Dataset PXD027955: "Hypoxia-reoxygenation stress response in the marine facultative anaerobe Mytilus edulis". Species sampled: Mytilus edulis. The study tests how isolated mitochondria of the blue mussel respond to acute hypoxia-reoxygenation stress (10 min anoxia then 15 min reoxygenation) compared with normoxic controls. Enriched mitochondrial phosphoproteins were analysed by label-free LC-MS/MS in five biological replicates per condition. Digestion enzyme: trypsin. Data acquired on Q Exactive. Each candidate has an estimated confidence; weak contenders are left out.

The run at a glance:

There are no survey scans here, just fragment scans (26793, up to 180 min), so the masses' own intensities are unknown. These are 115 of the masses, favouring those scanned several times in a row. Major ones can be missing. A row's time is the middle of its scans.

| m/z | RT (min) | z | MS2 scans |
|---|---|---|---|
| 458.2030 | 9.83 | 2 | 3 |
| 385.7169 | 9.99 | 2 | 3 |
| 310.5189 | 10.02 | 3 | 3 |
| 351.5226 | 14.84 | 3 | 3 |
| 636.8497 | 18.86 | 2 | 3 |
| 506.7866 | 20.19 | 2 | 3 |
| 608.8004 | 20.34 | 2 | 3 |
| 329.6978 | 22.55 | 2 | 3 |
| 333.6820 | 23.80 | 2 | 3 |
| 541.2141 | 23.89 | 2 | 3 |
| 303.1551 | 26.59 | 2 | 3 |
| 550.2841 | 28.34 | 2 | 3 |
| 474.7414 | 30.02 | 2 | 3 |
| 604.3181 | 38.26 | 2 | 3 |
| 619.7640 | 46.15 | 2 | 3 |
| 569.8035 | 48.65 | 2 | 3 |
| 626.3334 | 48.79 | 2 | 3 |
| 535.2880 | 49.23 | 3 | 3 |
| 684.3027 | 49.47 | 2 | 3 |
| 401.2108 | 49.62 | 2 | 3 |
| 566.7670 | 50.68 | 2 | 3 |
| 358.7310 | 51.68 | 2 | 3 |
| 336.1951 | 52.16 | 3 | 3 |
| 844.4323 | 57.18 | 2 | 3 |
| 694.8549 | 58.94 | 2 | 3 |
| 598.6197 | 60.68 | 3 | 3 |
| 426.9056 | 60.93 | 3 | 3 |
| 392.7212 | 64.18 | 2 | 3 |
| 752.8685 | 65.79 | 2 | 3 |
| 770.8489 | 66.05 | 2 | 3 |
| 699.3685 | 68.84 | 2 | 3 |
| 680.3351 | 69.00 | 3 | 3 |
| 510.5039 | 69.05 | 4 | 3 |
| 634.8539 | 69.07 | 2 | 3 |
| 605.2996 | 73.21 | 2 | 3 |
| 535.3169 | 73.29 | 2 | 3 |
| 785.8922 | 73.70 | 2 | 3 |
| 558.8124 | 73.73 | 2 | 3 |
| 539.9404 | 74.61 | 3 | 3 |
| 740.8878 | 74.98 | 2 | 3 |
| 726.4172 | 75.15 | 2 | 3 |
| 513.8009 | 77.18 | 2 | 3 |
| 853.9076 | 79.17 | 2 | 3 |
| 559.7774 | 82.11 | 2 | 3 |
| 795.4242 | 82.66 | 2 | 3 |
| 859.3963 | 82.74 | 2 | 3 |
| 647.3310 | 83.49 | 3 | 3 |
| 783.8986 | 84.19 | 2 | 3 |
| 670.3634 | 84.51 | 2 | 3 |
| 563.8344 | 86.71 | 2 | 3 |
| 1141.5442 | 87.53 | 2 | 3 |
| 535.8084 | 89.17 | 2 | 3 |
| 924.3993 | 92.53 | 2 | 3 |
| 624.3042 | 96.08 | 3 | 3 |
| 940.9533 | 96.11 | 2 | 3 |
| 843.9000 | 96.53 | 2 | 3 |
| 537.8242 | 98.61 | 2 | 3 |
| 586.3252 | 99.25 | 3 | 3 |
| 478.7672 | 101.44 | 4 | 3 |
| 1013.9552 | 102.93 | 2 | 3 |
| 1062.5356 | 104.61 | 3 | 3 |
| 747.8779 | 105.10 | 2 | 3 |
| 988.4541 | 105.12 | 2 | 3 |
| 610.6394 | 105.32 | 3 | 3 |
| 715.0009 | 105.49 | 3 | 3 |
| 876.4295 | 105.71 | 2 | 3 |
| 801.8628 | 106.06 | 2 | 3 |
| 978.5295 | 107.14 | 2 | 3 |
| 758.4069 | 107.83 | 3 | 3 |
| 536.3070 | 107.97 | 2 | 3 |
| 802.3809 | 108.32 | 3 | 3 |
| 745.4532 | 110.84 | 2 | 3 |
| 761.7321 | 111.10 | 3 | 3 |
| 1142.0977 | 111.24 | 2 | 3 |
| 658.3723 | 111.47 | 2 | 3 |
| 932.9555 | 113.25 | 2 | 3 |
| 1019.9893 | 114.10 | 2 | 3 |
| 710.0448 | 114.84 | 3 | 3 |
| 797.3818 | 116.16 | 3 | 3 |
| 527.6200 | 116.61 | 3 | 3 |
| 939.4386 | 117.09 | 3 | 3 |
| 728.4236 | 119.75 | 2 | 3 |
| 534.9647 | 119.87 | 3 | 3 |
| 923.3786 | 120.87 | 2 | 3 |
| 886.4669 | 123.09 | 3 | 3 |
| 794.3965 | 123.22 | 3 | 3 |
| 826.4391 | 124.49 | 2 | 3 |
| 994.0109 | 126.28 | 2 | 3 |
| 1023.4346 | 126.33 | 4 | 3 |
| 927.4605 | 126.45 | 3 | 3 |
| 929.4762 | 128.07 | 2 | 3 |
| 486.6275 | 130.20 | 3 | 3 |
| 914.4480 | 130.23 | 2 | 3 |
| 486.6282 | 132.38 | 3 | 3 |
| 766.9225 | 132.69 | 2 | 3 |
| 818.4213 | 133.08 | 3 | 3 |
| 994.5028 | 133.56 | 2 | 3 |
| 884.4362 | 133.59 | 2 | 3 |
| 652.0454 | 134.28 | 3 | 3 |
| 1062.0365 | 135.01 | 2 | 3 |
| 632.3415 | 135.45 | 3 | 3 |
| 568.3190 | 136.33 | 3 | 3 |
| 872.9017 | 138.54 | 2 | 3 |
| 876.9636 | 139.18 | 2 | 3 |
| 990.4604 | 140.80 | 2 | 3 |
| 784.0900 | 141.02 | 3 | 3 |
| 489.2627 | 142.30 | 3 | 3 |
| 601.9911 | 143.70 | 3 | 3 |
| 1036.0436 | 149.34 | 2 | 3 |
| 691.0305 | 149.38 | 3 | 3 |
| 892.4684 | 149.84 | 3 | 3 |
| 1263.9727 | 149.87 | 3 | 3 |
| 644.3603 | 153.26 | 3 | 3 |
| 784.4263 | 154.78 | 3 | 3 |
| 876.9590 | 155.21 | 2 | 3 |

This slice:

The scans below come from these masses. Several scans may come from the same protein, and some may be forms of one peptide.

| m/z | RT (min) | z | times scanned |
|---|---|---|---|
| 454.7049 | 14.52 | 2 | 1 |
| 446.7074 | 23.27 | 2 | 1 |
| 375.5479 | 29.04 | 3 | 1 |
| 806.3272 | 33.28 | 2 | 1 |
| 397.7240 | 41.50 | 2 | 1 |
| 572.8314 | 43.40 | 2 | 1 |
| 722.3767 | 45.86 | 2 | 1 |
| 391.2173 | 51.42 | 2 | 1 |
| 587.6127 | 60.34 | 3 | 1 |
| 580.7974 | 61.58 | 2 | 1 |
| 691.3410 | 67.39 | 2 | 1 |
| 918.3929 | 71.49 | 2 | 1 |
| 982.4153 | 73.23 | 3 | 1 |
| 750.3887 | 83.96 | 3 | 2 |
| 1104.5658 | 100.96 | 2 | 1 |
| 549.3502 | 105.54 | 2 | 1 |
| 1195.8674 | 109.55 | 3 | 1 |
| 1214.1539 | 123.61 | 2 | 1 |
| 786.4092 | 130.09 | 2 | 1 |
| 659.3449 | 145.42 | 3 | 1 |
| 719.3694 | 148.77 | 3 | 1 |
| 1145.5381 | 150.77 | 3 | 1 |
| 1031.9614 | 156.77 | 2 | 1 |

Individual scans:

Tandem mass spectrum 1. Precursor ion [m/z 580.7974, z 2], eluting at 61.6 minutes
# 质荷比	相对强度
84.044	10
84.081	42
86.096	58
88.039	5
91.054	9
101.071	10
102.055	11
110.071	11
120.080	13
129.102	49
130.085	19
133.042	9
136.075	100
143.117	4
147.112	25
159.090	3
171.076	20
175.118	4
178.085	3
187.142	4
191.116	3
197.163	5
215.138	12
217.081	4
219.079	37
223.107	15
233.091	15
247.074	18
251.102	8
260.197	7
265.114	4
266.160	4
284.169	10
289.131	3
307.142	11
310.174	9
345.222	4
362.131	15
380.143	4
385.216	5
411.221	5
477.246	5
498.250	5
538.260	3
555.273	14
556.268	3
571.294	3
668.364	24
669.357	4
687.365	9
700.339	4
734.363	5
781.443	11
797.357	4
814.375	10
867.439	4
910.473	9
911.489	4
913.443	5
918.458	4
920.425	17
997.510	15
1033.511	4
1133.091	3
Peak labels: 136.075 is Y immonium, 86.096 is L/I immonium, 129.102 is y1-H2O, 84.081 is K-NH3 immonium, 147.112 is y1, 668.364 is y6, 130.085 is y1-NH3, 233.091 is b2-H2O, 223.107 is a2, 997.510 is y9, 362.131 is b3-H2O, 555.273 is y5, 102.055 is E immonium, 781.443 is y7, 84.044 is E-H2O immonium, 910.473 is y8, 310.174 is y2, 251.102 is b2, 498.250 is y4, 411.221 is y3, 217.081 is internal SE, 265.114 is internal TY, 380.143 is b3
Candidate: YSEILGSTYK
Certainty: 99%
Lower-ranked matches: none in contention

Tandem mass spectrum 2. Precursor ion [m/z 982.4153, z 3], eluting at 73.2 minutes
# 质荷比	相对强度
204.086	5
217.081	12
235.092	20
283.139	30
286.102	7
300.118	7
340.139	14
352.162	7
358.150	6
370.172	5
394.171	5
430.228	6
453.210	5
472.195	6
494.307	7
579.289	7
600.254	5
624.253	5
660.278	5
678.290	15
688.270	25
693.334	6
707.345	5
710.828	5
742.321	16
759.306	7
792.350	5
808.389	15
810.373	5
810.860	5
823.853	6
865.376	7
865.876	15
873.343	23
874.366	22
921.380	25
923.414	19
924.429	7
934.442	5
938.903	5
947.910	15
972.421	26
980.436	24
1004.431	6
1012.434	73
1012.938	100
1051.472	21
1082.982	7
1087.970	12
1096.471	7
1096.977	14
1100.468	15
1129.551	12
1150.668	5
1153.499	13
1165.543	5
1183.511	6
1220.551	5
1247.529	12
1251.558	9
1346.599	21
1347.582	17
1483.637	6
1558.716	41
Peak labels: 1012.938 is b17^2+ iso1, 1012.434 is b17^2+, 283.139 is internal PAN, 972.421 is b9, 921.380 is y9, 688.270 is b6, 873.343 is b8, 874.366 is b15^2+, 1346.599 is b12, 235.092 is y2, 742.321 is b13^2+, 1100.468 is b10, 947.910 is b16^2+, 865.876 is b15-NH3^2+, 340.139 is b3-H2O, 1096.977 is b19^2+ iso1, 1153.499 is b20^2+, 1247.529 is b11, 217.081 is y2-H2O, 1087.970 is b19-NH3^2+, 865.376 is b15-H2O^2+, 1096.471 is b19^2+, 759.306 is b7, 823.853 is b14^2+, 1183.511 is b11-CH4SO, 1483.637 is b13, 472.195 is b4, 358.150 is b3, 370.172 is internal PANS, 624.253 is b11^2+, 938.903 is b16-H2O^2+
Candidate: HGYNTDANVQM[+15.9949]VHYTFEPANSTESSE at M+1
Certainty: 99%
Lower-ranked matches: none in contention

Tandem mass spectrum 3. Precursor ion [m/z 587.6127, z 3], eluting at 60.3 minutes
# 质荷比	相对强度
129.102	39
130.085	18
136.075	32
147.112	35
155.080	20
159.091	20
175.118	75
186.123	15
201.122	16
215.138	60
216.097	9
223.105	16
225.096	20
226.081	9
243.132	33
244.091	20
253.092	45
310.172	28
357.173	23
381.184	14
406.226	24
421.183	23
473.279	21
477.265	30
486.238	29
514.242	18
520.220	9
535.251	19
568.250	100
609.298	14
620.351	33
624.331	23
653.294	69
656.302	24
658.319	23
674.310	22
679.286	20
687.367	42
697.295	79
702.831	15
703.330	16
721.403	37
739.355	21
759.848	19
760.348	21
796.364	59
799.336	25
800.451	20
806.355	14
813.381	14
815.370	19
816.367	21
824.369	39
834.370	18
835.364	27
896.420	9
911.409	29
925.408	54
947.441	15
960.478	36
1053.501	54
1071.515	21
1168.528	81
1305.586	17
Peak labels: 568.250 is y4, 1168.528 is y9, 697.295 is y5, 175.118 is y1, 653.294 is y10^2+, 215.138 is a2, 796.364 is y6, 1053.501 is y8, 925.408 is y7, 253.092 is internal HD, 824.369 is y13^2+, 243.132 is b2, 421.183 is y3, 357.173 is b3, 760.348 is y12^2+ iso1, 225.096 is internal HD-CO, 679.286 is y5-H2O, 244.091 is internal EN, 815.370 is y13-H2O^2+, 759.848 is y12^2+, 1305.586 is y10, 703.330 is y11^2+ iso1, 947.441 is b8-H2O, 702.831 is y11^2+, 381.184 is internal HDK, 226.081 is internal EN-H2O, 216.097 is internal EN-CO
Candidate: IENVHDKEVEFMDR
Certainty: 99%
Lower-ranked matches: none in contention

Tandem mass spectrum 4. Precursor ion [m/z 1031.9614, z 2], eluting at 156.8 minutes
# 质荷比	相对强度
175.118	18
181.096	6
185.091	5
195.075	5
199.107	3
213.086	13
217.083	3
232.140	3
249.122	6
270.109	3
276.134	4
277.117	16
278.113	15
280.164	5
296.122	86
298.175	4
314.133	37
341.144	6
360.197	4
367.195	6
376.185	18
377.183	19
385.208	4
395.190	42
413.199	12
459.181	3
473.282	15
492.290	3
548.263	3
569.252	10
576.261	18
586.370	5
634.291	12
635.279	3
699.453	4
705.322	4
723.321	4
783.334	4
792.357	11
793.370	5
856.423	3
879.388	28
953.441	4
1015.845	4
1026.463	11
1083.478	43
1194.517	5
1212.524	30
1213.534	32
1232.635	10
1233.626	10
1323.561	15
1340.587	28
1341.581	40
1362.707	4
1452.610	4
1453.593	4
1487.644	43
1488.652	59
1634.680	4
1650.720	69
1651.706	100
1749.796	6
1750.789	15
Peak labels: none made
Candidate: none found

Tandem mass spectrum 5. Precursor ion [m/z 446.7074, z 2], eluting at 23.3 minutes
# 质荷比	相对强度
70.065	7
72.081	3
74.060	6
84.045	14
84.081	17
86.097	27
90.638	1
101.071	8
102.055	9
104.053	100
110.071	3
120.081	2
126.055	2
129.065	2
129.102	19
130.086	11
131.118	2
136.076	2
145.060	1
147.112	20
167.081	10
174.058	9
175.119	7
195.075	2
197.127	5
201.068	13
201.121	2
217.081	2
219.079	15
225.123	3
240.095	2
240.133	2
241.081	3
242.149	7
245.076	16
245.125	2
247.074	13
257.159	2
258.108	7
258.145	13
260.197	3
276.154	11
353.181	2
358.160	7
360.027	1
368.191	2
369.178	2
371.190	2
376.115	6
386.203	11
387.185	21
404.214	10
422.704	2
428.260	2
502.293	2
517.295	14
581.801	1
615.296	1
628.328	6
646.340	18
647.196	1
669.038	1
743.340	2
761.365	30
Peak labels: 104.053 is M immonium, 761.365 is y6, 86.097 is L/I immonium, 387.185 is y3-NH3, 147.112 is y1, 129.102 is y1-H2O, 646.340 is y5, 84.081 is K-NH3 immonium, 245.076 is internal DE, 219.079 is a2, 84.045 is E-H2O immonium, 517.295 is y4, 247.074 is b2, 258.145 is y2-H2O, 130.086 is y1-NH3, 276.154 is y2, 386.203 is y3-H2O, 404.214 is y3, 102.055 is E immonium, 101.071 is Q immonium, 358.160 is internal DEI, 242.149 is internal IQ, 258.108 is internal QE, 376.115 is b3, 628.328 is y5-H2O, 217.081 is internal DE-CO, 353.181 is internal EIQ-H2O, 240.095 is internal QE-H2O, 371.190 is internal EIQ
Candidate: MDEIQEK
Certainty: 99%
Lower-ranked matches: none in contention

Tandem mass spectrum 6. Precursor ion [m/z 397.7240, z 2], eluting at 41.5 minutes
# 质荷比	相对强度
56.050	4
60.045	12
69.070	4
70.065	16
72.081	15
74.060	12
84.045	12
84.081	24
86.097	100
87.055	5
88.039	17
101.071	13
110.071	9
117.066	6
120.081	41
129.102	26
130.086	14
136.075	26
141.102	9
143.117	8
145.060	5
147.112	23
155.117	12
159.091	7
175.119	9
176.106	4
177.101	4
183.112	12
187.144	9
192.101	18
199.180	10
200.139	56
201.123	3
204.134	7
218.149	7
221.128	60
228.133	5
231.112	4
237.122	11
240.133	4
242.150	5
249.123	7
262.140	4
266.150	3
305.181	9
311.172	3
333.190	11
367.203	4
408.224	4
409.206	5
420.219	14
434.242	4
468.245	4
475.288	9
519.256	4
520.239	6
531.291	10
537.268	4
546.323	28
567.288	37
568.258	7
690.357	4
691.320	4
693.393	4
Peak labels: 86.097 is L/I immonium, 221.128 is a2, 200.139 is y2-H2O, 120.081 is F immonium, 546.323 is y6, 129.102 is y1-H2O, 84.081 is K-NH3 immonium, 147.112 is y1, 130.086 is y1-NH3, 74.060 is a1, 60.045 is S immonium, 305.181 is y3, 475.288 is y5, 218.149 is y2, 249.123 is b2, 242.150 is internal AGL, 693.393 is y7, 231.112 is b2-H2O, 201.123 is y2-NH3
Candidate: TFAGLSAK
Certainty: 99%
Lower-ranked matches: none in contention

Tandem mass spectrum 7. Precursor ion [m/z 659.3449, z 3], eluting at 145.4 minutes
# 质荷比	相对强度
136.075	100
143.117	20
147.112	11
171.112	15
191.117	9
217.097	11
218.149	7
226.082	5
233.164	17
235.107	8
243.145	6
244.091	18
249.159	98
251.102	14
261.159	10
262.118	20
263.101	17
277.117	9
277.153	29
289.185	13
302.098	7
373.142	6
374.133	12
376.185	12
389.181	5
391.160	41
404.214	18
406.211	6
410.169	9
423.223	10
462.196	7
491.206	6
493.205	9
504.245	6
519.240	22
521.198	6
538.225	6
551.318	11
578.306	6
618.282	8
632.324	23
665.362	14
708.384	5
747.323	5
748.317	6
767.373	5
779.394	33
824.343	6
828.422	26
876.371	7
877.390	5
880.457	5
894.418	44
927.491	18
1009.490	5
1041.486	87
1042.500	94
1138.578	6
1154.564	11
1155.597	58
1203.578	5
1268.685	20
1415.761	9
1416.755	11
Peak labels: 136.075 is Y immonium, 1155.597 is y9, 391.160 is internal FNE, 828.422 is y6, 1268.685 is y10, 143.117 is a2, 927.491 is y7, 171.112 is b2, 665.362 is y5, 147.112 is y1, 1416.755 is y11 iso1, 551.318 is y4, 423.223 is y3, 1415.761 is y11, 462.196 is internal AFNE, 1138.578 is y9-NH3, 538.225 is internal FNEF, 578.306 is y9^2+, 504.245 is internal NEFI, 708.384 is y11^2+
Candidate: VAFNEFILDVYNKFEK
Certainty: 99%
Lower-ranked matches: none in contention

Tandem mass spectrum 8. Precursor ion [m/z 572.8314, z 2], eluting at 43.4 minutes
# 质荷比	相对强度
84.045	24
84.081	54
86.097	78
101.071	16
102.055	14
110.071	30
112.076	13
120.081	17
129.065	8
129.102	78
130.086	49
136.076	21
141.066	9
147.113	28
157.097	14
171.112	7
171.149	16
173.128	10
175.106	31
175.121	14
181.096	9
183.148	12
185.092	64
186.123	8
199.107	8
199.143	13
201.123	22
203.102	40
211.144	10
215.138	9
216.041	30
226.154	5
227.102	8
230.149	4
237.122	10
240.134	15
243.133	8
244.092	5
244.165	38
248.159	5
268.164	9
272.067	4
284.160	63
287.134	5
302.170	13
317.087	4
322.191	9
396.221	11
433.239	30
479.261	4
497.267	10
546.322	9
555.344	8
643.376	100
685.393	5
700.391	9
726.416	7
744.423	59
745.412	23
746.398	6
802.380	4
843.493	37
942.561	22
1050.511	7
Peak labels: 643.376 is y6, 86.097 is L/I immonium, 129.102 is y1-H2O, 185.092 is b2-H2O, 284.160 is b3-H2O, 744.423 is y7, 84.081 is K-NH3 immonium, 130.086 is y1-NH3, 203.102 is b2, 843.493 is y8, 175.106 is a2, 433.239 is y4, 147.113 is y1, 84.045 is Q-NH3 immonium, 942.561 is y9, 201.123 is internal TV, 101.071 is Q immonium, 171.149 is internal VV-CO, 302.170 is b3, 199.143 is internal VV, 183.148 is internal PI-CO, 396.221 is internal PIGQ, 211.144 is internal PI, 173.128 is internal TV-CO, 497.267 is internal PIGQT, 268.164 is internal PIG, 181.096 is internal TP-H2O, 546.322 is y5, 322.191 is y6^2+, 199.107 is internal TP, 726.416 is y7-H2O, 171.112 is internal IG, 248.159 is y2, 287.134 is internal GQT, 230.149 is y2-H2O
Candidate: TTVVTPIGQTK
Certainty: 99%
Lower-ranked matches: none in contention

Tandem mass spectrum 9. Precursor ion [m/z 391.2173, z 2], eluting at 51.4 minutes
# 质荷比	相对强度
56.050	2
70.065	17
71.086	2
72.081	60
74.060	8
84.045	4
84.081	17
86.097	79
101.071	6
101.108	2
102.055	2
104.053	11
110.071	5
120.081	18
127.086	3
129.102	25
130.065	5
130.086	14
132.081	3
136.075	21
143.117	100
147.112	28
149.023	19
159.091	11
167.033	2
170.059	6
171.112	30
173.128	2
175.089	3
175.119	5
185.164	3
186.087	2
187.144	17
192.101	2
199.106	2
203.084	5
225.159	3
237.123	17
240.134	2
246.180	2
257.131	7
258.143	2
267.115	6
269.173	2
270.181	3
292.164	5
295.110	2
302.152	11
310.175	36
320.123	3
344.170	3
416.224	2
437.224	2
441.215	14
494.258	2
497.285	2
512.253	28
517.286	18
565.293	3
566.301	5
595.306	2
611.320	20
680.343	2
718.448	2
Peak labels: 143.117 is a2, 86.097 is L/I immonium, 72.081 is V immonium, 310.175 is y2, 171.112 is b2, 147.112 is y1, 512.253 is y4, 129.102 is y1-H2O, 136.075 is Y immonium, 611.320 is y5, 84.081 is K-NH3 immonium, 441.215 is y3, 130.086 is y1-NH3, 104.053 is M immonium, 302.152 is internal VAM, 267.115 is internal MY-CO, 203.084 is internal AM, 292.164 is y2-H2O, 175.089 is internal AM-CO, 270.181 is b3, 101.108 is K immonium, 295.110 is internal MY
Candidate: GLVAMYK
Certainty: 98%
Lower-ranked matches: none in contention

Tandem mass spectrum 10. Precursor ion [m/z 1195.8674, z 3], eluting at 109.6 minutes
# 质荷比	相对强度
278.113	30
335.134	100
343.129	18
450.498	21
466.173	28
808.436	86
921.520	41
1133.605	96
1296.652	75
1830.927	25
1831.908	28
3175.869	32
Peak labels: 335.134 is b3, 1133.605 is y11, 808.436 is y8, 1296.652 is y12, 921.520 is y9, 278.113 is b2, 466.173 is b4
Candidate: NYGMIPEDYKPM[+15.9949]ANDGTGFGDYPDLPAIGAHSR
Certainty: 60%
Lower-ranked matches: none in contention

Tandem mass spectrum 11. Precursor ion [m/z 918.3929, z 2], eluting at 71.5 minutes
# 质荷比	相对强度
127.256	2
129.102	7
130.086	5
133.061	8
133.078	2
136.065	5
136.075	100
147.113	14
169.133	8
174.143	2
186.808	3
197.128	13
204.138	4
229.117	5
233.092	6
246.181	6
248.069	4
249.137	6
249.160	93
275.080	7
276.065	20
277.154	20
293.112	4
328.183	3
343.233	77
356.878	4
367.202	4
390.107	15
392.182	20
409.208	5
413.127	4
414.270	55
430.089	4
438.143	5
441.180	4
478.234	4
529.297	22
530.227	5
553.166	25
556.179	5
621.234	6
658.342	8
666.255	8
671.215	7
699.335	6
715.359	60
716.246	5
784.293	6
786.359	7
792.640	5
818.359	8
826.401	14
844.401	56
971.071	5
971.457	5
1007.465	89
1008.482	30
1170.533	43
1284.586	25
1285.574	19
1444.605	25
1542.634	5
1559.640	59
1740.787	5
Peak labels: 136.075 is Y immonium, 249.160 is a2, 1007.465 is y9, 343.233 is y3, 715.359 is y7, 1559.640 is y13, 844.401 is y8, 414.270 is y4, 1170.533 is y10, 1284.586 is y11, 1444.605 is y12, 529.297 is y5, 392.182 is b3, 276.065 is internal DC[+57.0215], 277.154 is b2, 390.107 is internal DC[+57.0215]N, 826.401 is y8-H2O, 147.113 is y1, 197.128 is internal PV, 169.133 is internal PV-CO, 666.255 is b5, 658.342 is y6, 275.080 is internal C[+57.0215]N, 129.102 is y1-H2O, 246.181 is y2, 438.143 is internal C[+57.0215]NY, 130.086 is y1-NH3, 229.117 is internal ID, 293.112 is internal YE, 441.180 is internal NYY, 248.069 is internal DC[+57.0215]-CO
Candidate: YIDC[+57.0215]NYYEGEDAPVK
Certainty: 99%
Lower-ranked matches: none in contention

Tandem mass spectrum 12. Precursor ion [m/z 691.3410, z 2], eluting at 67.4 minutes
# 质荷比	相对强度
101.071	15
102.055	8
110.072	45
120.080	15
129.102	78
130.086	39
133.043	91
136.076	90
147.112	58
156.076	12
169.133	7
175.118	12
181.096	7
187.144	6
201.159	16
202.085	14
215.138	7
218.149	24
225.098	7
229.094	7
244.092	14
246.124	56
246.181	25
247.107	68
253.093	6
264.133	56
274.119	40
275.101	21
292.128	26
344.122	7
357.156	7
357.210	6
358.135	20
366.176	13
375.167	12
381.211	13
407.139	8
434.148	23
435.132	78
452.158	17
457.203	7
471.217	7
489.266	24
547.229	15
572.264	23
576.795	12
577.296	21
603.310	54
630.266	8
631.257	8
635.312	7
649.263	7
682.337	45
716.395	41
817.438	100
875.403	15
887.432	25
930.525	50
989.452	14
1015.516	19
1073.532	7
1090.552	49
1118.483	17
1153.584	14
Peak labels: 817.438 is y7, 133.043 is C(cam) immonium, 136.076 is Y immonium, 435.132 is b3-NH3, 129.102 is y1-H2O, 147.112 is y1, 264.133 is a2, 603.310 is y5, 930.525 is y8, 1090.552 is y9, 682.337 is p-H2O^2+, 716.395 is y6, 274.119 is b2-H2O, 130.086 is y1-NH3, 292.128 is b2, 246.181 is y2, 489.266 is y4, 434.148 is b3-H2O, 275.101 is b2-NH3, 358.135 is internal NNE, 1118.483 is b9-H2O, 452.158 is b3, 101.071 is a1, 547.229 is b4-H2O, 875.403 is b7-H2O, 989.452 is b8-H2O, 244.092 is internal NE, 375.167 is internal C[+57.0215]LT, 102.055 is E immonium, 1073.532 is y9-NH3, 215.138 is internal LT, 649.263 is b5-NH3, 457.203 is internal NNEV, 357.156 is internal C[+57.0215]LT-H2O, 471.217 is internal LNNE, 229.094 is internal NN, 357.210 is y3-H2O, 187.144 is internal LT-CO
Candidate: QYC[+57.0215]LTLNNEVK
Certainty: 99%
Lower-ranked matches: none in contention

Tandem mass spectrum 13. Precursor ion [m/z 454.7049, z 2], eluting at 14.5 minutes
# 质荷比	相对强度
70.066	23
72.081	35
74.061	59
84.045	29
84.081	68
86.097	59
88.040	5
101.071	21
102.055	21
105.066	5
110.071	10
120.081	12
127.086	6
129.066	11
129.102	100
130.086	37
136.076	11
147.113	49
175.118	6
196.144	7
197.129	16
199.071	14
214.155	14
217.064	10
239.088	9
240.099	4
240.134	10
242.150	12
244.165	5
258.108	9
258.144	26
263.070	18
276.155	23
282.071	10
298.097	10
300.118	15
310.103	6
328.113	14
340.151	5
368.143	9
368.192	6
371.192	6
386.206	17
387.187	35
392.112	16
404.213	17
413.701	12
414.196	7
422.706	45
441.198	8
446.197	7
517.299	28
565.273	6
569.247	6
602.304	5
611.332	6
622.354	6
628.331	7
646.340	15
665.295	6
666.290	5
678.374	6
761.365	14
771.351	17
Against scan 5, this peptide measures about 16.00 Da heavier. Recurring here: scan 5's y1, y2, y3, y4, y5 and y6. Shifted by that mass: that scan's b2 to 263.070, b3 to 392.112.
Peak labels: 129.102 is y1-H2O, 84.081 is K-NH3 immonium, 86.097 is L/I immonium, 147.113 is y1, 422.706 is p-CH4SO^2+, 130.086 is y1-NH3, 387.187 is y3-NH3, 84.045 is E-H2O immonium, 517.299 is y4, 258.144 is y2-H2O, 276.155 is y2, 101.071 is Q immonium, 102.055 is E immonium, 263.070 is b2, 386.206 is y3-H2O, 404.213 is y3, 392.112 is b3, 646.340 is y5, 328.113 is b3-CH4SO, 761.365 is y6, 199.071 is b2-CH4SO, 441.198 is b4-CH4SO, 628.331 is y5-H2O, 371.192 is internal EIQ, 88.040 is D immonium
Candidate: M[+15.9949]DEIQEK
Certainty: 99%
Lower-ranked matches: none in contention

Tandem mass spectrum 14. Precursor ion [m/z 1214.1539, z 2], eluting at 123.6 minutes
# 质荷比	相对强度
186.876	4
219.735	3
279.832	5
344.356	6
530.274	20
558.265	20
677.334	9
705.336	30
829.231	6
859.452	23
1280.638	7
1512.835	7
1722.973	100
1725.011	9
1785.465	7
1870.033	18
Peak labels: 1722.973 is y16, 705.336 is b6, 859.452 is y8, 530.274 is a5, 558.265 is b5, 1870.033 is y17, 677.334 is a6, 1512.835 is y14
Candidate: SVYAHFPINVVLLDNGTAVEIR
Certainty: 60%
Lower-ranked matches: none in contention

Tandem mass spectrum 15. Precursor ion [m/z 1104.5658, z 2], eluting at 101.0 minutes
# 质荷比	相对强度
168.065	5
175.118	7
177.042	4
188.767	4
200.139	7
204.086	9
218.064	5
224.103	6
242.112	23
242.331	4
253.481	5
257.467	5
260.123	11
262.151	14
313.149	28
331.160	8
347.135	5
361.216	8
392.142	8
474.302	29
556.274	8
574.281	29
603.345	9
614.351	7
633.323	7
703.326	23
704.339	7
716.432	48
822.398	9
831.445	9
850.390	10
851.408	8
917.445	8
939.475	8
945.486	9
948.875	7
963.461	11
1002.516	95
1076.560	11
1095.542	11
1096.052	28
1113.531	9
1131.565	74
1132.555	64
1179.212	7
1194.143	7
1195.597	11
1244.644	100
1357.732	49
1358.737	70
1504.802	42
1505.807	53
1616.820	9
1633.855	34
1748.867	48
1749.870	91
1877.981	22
Peak labels: 1244.644 is y11, 1002.516 is y9, 1749.870 is y15 iso1, 1131.565 is y10, 1358.737 is y12 iso1, 1505.807 is y13 iso1, 1357.732 is y12, 1748.867 is y15, 716.432 is y6, 1504.802 is y13, 1633.855 is y14, 574.281 is b6, 474.302 is y4, 313.149 is b4-H2O, 1096.052 is p-NH3^2+ iso1, 242.112 is b3-H2O, 703.326 is b7, 262.151 is y2, 963.461 is b9, 260.123 is b3, 1076.560 is b10, 1095.542 is p-NH3^2+, 850.390 is b8, 945.486 is y8, 822.398 is a8, 603.345 is y5, 831.445 is y7, 1616.820 is y14-NH3, 556.274 is b6-H2O, 331.160 is b4, 392.142 is internal DEF, 361.216 is y3, 175.118 is y1, 200.139 is internal AK
Candidate: ASTAKDEFLLEGNDIELVSR at M+1
Certainty: 99%
Lower-ranked matches: none in contention

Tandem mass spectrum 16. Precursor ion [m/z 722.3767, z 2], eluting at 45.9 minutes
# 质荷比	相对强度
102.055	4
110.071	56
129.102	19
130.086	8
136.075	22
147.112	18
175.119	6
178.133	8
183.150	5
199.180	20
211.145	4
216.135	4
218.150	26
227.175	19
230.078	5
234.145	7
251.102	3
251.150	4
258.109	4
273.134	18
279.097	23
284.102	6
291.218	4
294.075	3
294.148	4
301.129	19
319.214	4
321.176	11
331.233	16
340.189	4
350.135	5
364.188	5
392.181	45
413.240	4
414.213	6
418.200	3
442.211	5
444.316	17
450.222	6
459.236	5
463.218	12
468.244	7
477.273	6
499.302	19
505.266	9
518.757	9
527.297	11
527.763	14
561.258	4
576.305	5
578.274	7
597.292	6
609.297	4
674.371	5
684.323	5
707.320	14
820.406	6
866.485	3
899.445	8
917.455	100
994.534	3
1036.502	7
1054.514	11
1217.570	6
Peak labels: 917.455 is y8, 110.071 is H immonium, 136.075 is Y immonium, 199.180 is a2, 499.302 is a4, 301.129 is internal YH, 129.102 is y1-H2O, 227.175 is b2, 147.112 is y1, 273.134 is internal YH-CO, 527.763 is y9^2+, 707.320 is y6, 527.297 is b4, 321.176 is y3, 1054.514 is y9, 518.757 is y9-H2O^2+, 130.086 is y1-NH3, 899.445 is y8-H2O, 578.274 is y5, 234.145 is y2, 1036.502 is y9-H2O, 468.244 is internal PIEQ, 597.292 is b10-NH3^2+, 820.406 is y7, 1217.570 is y10, 414.213 is internal LYH, 450.222 is y4, 459.236 is y8^2+, 183.150 is internal PI-CO, 684.323 is internal PIEQES, 102.055 is E immonium, 561.258 is y5-NH3, 340.189 is internal PIE, 216.135 is y2-H2O, 258.109 is internal EQ, 609.297 is y10^2+, 211.145 is internal PI, 994.534 is b8, 866.485 is b7
Candidate: LLYHPIEQESSK
Certainty: 99%
Lower-ranked matches: none in contention

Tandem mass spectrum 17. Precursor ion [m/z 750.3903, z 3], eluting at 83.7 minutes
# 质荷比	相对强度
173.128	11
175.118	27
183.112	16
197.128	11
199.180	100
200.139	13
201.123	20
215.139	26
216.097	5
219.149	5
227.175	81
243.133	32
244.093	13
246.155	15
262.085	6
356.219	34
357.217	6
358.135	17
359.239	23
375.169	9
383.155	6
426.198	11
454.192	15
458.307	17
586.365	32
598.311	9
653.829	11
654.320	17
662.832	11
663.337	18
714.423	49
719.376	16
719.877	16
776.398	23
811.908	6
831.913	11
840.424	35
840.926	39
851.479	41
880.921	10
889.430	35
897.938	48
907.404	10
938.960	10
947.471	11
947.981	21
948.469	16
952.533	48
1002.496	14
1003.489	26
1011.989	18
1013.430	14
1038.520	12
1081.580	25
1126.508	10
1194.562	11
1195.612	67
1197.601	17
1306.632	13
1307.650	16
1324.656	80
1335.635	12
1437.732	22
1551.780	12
Peak labels: none made
Candidate: no confident match

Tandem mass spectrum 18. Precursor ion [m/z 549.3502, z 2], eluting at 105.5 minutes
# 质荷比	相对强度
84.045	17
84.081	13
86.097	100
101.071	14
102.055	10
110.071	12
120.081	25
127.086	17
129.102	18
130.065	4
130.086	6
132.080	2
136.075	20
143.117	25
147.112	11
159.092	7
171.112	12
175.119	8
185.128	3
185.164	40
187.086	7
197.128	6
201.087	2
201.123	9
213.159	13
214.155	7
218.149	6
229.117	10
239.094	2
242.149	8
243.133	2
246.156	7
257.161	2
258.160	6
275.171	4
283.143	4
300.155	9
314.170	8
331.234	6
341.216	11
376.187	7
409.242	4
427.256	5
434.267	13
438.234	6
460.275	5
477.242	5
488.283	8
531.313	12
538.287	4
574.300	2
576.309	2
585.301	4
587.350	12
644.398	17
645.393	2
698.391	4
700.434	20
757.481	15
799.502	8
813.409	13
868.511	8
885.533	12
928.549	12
Peak labels: 86.097 is L/I immonium, 185.164 is a2, 129.102 is y1-H2O, 644.398 is y6, 84.045 is E-H2O immonium, 757.481 is y7, 101.071 is Q immonium, 84.081 is K-NH3 immonium, 434.267 is y8-H2O^2+, 213.159 is b2, 885.533 is y8, 531.313 is y5, 341.216 is b3, 147.112 is y1, 102.055 is E immonium, 201.123 is y2-NH3, 314.170 is internal LAE, 242.149 is internal IQ, 868.511 is y8-NH3, 214.155 is internal IQ-CO, 130.086 is y1-NH3, 218.149 is y2, 331.234 is y3, 460.275 is y4, 427.256 is internal ILAE, 185.128 is internal LA, 201.087 is internal AE, 243.133 is internal EL
Candidate: VIQILAELAK
Certainty: 99%
Lower-ranked matches: none in contention
Further peaks fit a co-eluting peptide: GIEVLVLEAR/2 at m/z 549.83, with 171.112 is b2, 175.119 is y1, 246.156 is y2, 300.155 is b3, 488.283 is y4, 587.350 is y5, 700.434 is y6, 799.502 is y7, 928.549 is y8

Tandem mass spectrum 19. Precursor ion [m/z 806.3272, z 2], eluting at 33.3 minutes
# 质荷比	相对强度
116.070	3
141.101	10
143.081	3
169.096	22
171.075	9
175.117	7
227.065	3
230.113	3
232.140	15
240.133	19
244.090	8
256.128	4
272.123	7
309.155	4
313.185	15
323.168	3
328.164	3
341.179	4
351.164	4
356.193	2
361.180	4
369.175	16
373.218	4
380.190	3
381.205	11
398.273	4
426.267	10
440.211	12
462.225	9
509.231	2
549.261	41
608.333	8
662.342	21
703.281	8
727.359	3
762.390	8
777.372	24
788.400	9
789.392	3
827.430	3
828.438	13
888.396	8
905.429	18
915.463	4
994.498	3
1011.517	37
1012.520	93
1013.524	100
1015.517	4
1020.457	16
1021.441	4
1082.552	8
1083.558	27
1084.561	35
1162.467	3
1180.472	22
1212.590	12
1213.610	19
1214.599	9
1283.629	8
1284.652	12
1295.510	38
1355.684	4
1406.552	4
Peak labels: 549.261 is y5, 1295.510 is y11, 777.372 is y7, 1180.472 is y10, 662.342 is y6, 905.429 is y8, 1020.457 is y9, 232.140 is y2, 171.075 is b2-H2O, 462.225 is y4, 703.281 is y12-H2O^2+, 888.396 is y8-NH3, 175.117 is y1, 1406.552 is y12-NH3, 361.180 is y3, 380.190 is y7-H2O^2+, 1162.467 is y10-H2O
Candidate: STQDC[+57.0215]DQDISTEGR
Certainty: 99%
Lower-ranked matches: none in contention

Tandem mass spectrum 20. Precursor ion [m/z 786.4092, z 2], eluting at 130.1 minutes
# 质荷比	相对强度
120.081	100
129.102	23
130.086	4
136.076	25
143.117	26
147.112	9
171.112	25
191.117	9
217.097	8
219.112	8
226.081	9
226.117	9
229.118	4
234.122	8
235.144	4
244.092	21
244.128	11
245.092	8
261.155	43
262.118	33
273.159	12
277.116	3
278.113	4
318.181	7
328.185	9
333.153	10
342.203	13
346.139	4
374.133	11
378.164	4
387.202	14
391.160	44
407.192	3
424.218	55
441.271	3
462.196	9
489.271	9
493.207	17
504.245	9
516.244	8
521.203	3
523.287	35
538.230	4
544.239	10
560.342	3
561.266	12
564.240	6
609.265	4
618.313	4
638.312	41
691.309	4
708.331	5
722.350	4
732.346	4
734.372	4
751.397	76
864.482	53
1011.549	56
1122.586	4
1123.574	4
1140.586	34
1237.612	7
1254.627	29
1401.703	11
Compared with scan 7, this peptide measures about 404.21 Da lighter. Shared peaks include that scan's b2 and y1. Shifted by that mass: scan 7's y5 to 261.155 (y2 here), y6 to 424.218 (y3 here), y7 to 523.287 (y4 here), y9 to 751.397 (y6 here), y10 to 864.482 (y7 here).
Peak labels: 120.081 is F immonium, 751.397 is y6, 1011.549 is y8, 424.218 is y3, 864.482 is y7, 391.160 is internal FNE, 261.155 is y2, 638.312 is y5, 523.287 is y4, 1140.586 is y9, 262.118 is internal FN, 1254.627 is y10, 143.117 is a2, 171.112 is b2, 136.076 is Y immonium, 129.102 is y1-H2O, 244.092 is internal NE, 342.203 is internal ILD, 561.266 is b5, 1401.703 is y11, 244.128 is y2-NH3, 333.153 is internal AFN, 544.239 is b5-NH3, 191.117 is internal AF-CO, 328.185 is internal LDV, 147.112 is y1, 462.196 is internal AFNE, 489.271 is internal FILD, 226.081 is internal NE-H2O, 504.245 is internal NEFI, 219.112 is internal AF, 234.122 is internal FN-CO, 1237.612 is y10-NH3, 318.181 is b3, 708.331 is b6, 229.118 is internal LD, 378.164 is internal DVY, 130.086 is y1-NH3, 734.372 is y6-NH3, 691.309 is b6-NH3, 278.113 is internal YN, 1122.586 is y9-H2O, 538.230 is internal FNEF, 1123.574 is y9-NH3, 277.116 is internal EF, 407.192 is y3-NH3, 441.271 is internal ILDV
Candidate: VAFNEFILDVYNK
Certainty: 99%
Lower-ranked matches: none in contention

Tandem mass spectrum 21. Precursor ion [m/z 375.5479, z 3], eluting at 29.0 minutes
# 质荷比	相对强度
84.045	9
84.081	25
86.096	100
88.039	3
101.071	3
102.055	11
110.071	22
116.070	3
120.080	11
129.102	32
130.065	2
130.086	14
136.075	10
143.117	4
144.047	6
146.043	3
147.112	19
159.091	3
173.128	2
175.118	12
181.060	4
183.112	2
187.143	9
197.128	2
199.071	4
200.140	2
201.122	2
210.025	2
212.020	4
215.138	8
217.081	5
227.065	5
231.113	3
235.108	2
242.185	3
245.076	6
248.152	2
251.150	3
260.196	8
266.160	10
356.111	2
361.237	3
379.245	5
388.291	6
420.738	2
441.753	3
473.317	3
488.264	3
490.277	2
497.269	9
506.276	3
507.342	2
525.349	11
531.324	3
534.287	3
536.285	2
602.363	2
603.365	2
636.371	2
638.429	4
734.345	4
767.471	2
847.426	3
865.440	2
Peak labels: 86.096 is L/I immonium, 129.102 is y1-H2O, 84.081 is K-NH3 immonium, 110.071 is H immonium, 147.112 is y1, 130.086 is y1-NH3, 102.055 is E immonium, 525.349 is y4, 266.160 is internal HK, 84.045 is E-H2O immonium, 497.269 is y8-H2O^2+, 215.138 is a2, 260.196 is y2, 245.076 is internal ED, 388.291 is y3, 227.065 is internal ED-H2O, 217.081 is internal ED-CO, 379.245 is internal IHK, 638.429 is y5, 506.276 is y8^2+, 88.039 is D immonium, 251.150 is internal IH, 441.753 is y7^2+, 847.426 is b7-H2O, 242.185 is y2-H2O, 507.342 is y4-H2O, 865.440 is b7, 767.471 is y6
Candidate: IEDEIHKLK
Certainty: 99%
Lower-ranked matches: none in contention

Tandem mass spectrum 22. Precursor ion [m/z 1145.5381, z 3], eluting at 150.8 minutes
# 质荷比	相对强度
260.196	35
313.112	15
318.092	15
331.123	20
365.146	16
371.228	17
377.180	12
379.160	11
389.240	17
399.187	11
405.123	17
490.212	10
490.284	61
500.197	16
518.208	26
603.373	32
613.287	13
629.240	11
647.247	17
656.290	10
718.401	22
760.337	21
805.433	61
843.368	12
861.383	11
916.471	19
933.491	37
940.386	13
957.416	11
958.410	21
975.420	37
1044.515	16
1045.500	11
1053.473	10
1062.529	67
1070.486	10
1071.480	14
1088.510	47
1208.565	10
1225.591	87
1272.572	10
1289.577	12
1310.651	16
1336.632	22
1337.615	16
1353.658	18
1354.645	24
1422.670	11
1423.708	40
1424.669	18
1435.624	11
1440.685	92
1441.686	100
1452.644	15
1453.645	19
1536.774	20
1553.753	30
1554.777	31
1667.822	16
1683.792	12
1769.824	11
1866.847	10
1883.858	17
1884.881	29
Peak labels: 1441.686 is y12 iso1, 1440.685 is y12, 1225.591 is y10, 1062.529 is y9, 490.284 is y4, 805.433 is y7, 1088.510 is b10, 975.420 is b9, 933.491 is y8, 260.196 is y2, 603.373 is y5, 1553.753 is y13, 518.208 is b5, 1336.632 is y11-NH3, 718.401 is y6, 760.337 is b7, 958.410 is b9-NH3, 331.123 is internal NSE, 1453.645 is b13 iso1, 916.471 is y8-NH3, 1353.658 is y11, 1883.858 is y16, 389.240 is y3, 405.123 is internal SSDD, 371.228 is y3-H2O, 365.146 is internal SNY, 1044.515 is y9-H2O, 500.197 is b5-H2O, 1452.644 is b13, 313.112 is internal NSE-H2O, 318.092 is internal SDD, 1071.480 is b10-NH3, 613.287 is b6-H2O, 377.180 is internal NYV, 1289.577 is b12, 843.368 is b8-H2O, 957.416 is b9-H2O, 861.383 is b8, 1045.500 is y9-NH3, 1769.824 is y15, 1422.670 is y12-H2O, 1435.624 is b13-NH3, 379.160 is internal SQY, 1272.572 is b12-NH3, 1866.847 is y16-NH3, 490.212 is a5, 1070.486 is b10-H2O, 1208.565 is y10-NH3
Candidate: ISSDDLETNISNYVNSEISQYEQSDITELK
Certainty: 98%
Lower-ranked matches: none in contention

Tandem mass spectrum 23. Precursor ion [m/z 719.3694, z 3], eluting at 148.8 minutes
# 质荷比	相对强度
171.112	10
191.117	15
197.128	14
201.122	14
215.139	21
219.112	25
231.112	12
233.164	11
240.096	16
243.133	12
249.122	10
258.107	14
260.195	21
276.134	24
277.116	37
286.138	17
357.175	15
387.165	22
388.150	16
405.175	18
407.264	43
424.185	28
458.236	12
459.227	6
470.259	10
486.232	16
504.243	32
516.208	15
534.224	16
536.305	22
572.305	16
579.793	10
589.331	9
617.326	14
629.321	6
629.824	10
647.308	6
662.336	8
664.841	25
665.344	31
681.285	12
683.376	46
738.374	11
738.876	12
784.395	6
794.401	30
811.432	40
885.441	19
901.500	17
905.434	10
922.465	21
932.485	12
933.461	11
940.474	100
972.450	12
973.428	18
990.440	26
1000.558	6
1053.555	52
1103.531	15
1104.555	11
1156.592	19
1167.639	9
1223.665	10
Peak labels: 940.474 is y7, 1053.555 is y8, 683.376 is y5, 407.264 is y3, 811.432 is y6, 277.116 is internal FE, 504.243 is b5, 794.401 is y6-NH3, 424.185 is internal FEF, 990.440 is b10, 219.112 is b2, 276.134 is b3, 536.305 is y4, 387.165 is internal EQF-H2O, 215.139 is internal IE-CO, 260.195 is y2, 922.465 is y7-H2O, 973.428 is b10-NH3, 405.175 is internal EQF, 286.138 is internal GLD, 486.232 is b5-H2O, 240.096 is internal EQ-H2O, 191.117 is a2, 357.175 is internal AGLD, 1103.531 is b11, 617.326 is b6, 258.107 is internal EQ, 243.133 is internal IE, 1223.665 is y10, 249.122 is internal FE-CO, 171.112 is internal GL, 589.331 is a6
Candidate: FAGLDINSDGLIEQFEFIK
Certainty: 99%
Lower-ranked matches: none in contention

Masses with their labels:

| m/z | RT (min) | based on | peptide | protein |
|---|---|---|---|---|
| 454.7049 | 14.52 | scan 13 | M[+15.9949]DEIQEK | MRPS27 (A0A8S3UC83) |
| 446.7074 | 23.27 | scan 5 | MDEIQEK | MRPS27 (A0A8S3UC83) |
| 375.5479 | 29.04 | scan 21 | IEDEIHKLK | MRPS27 (A0A8S3UC83) |
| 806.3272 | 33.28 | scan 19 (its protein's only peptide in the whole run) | STQDC[+57.0215]DQDISTEGR | Vitellogenin domain-containing protein (A0A8S3TZR4) (rests on one peptide) |
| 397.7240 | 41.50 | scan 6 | TFAGLSAK | DUF7789 domain-containing protein (A0A8S3VAJ5) |
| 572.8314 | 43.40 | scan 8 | TTVVTPIGQTK | DUF7789 domain-containing protein (A0A8S3VAJ5) |
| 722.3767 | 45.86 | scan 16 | LLYHPIEQESSK | MRPS27 (A0A8S3UC83) |
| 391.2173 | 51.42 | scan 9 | GLVAMYK | NADH dehydrogenase [ubiquinone] 1 beta subcomplex subunit 10 (A0A8S3SAQ3) |
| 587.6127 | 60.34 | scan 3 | IENVHDKEVEFMDR | MRPS27 (A0A8S3UC83) |
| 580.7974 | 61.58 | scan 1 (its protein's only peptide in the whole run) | YSEILGSTYK | PARS (A0A8S3PN77) (rests on one peptide) |
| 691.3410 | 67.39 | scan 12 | QYC[+57.0215]LTLNNEVK | PH-4 (A0A8S3U984) |
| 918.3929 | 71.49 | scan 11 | YIDC[+57.0215]NYYEGEDAPVK | NADH dehydrogenase [ubiquinone] 1 beta subcomplex subunit 10 (A0A8S3SAQ3) |
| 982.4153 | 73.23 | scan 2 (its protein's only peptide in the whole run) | HGYNTDANVQM[+15.9949]VHYTFEPANSTESSE at M+1 | NDUFB8 (A0A8S3USR0) (rests on one peptide) |
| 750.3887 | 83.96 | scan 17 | not assigned | - |
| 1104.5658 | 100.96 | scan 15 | ASTAKDEFLLEGNDIELVSR at M+1 | Large ribosomal subunit protein uL6 (A0A8S3T6V3) |
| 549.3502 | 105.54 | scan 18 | VIQILAELAK | Rap1 GTPase-GDP dissociation stimulator 1 (A0A8S3PTK3) |
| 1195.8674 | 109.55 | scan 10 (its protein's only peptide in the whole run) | NYGMIPEDYKPM[+15.9949]ANDGTGFGDYPDLPAIGAHSR (uncertain) | NDUFB8 (A0A8S3USR0), if the peptide is right (rests on one peptide) |
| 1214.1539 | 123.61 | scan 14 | SVYAHFPINVVLLDNGTAVEIR (uncertain) | Large ribosomal subunit protein uL6 (A0A8S3T6V3), if the peptide is right |
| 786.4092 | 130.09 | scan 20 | VAFNEFILDVYNK | MRPS27 (A0A8S3UC83) |
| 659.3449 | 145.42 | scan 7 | VAFNEFILDVYNKFEK | MRPS27 (A0A8S3UC83) |
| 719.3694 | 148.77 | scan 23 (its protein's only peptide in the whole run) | FAGLDINSDGLIEQFEFIK | Mytimycin (A0A8S3REY8) (rests on one peptide) |
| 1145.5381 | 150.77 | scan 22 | ISSDDLETNISNYVNSEISQYEQSDITELK | MRPS27 (A0A8S3UC83) |
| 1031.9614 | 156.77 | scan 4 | not assigned | - |

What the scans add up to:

- Scans 3, 5, 7, 13, 16, 20, 21 and 22: 7 peptides of MRPS27 (MEDL_52576, A0A8S3UC83). These scans cover residues 51-66, 81-94, 193-204, 322-330, 356-385 and 412-418 of its 479 residues.
- Scans 6 and 8: 2 peptides of DUF7789 domain-containing protein (MEDL_66218, A0A8S3VAJ5). These scans cover residues 45-63 of its 358 residues.
- Scans 9 and 11: 2 peptides of NADH dehydrogenase [ubiquinone] 1 beta subcomplex subunit 10 (MEDL_31146, A0A8S3SAQ3). These scans cover residues 15-21 and 91-105 of its 155 residues.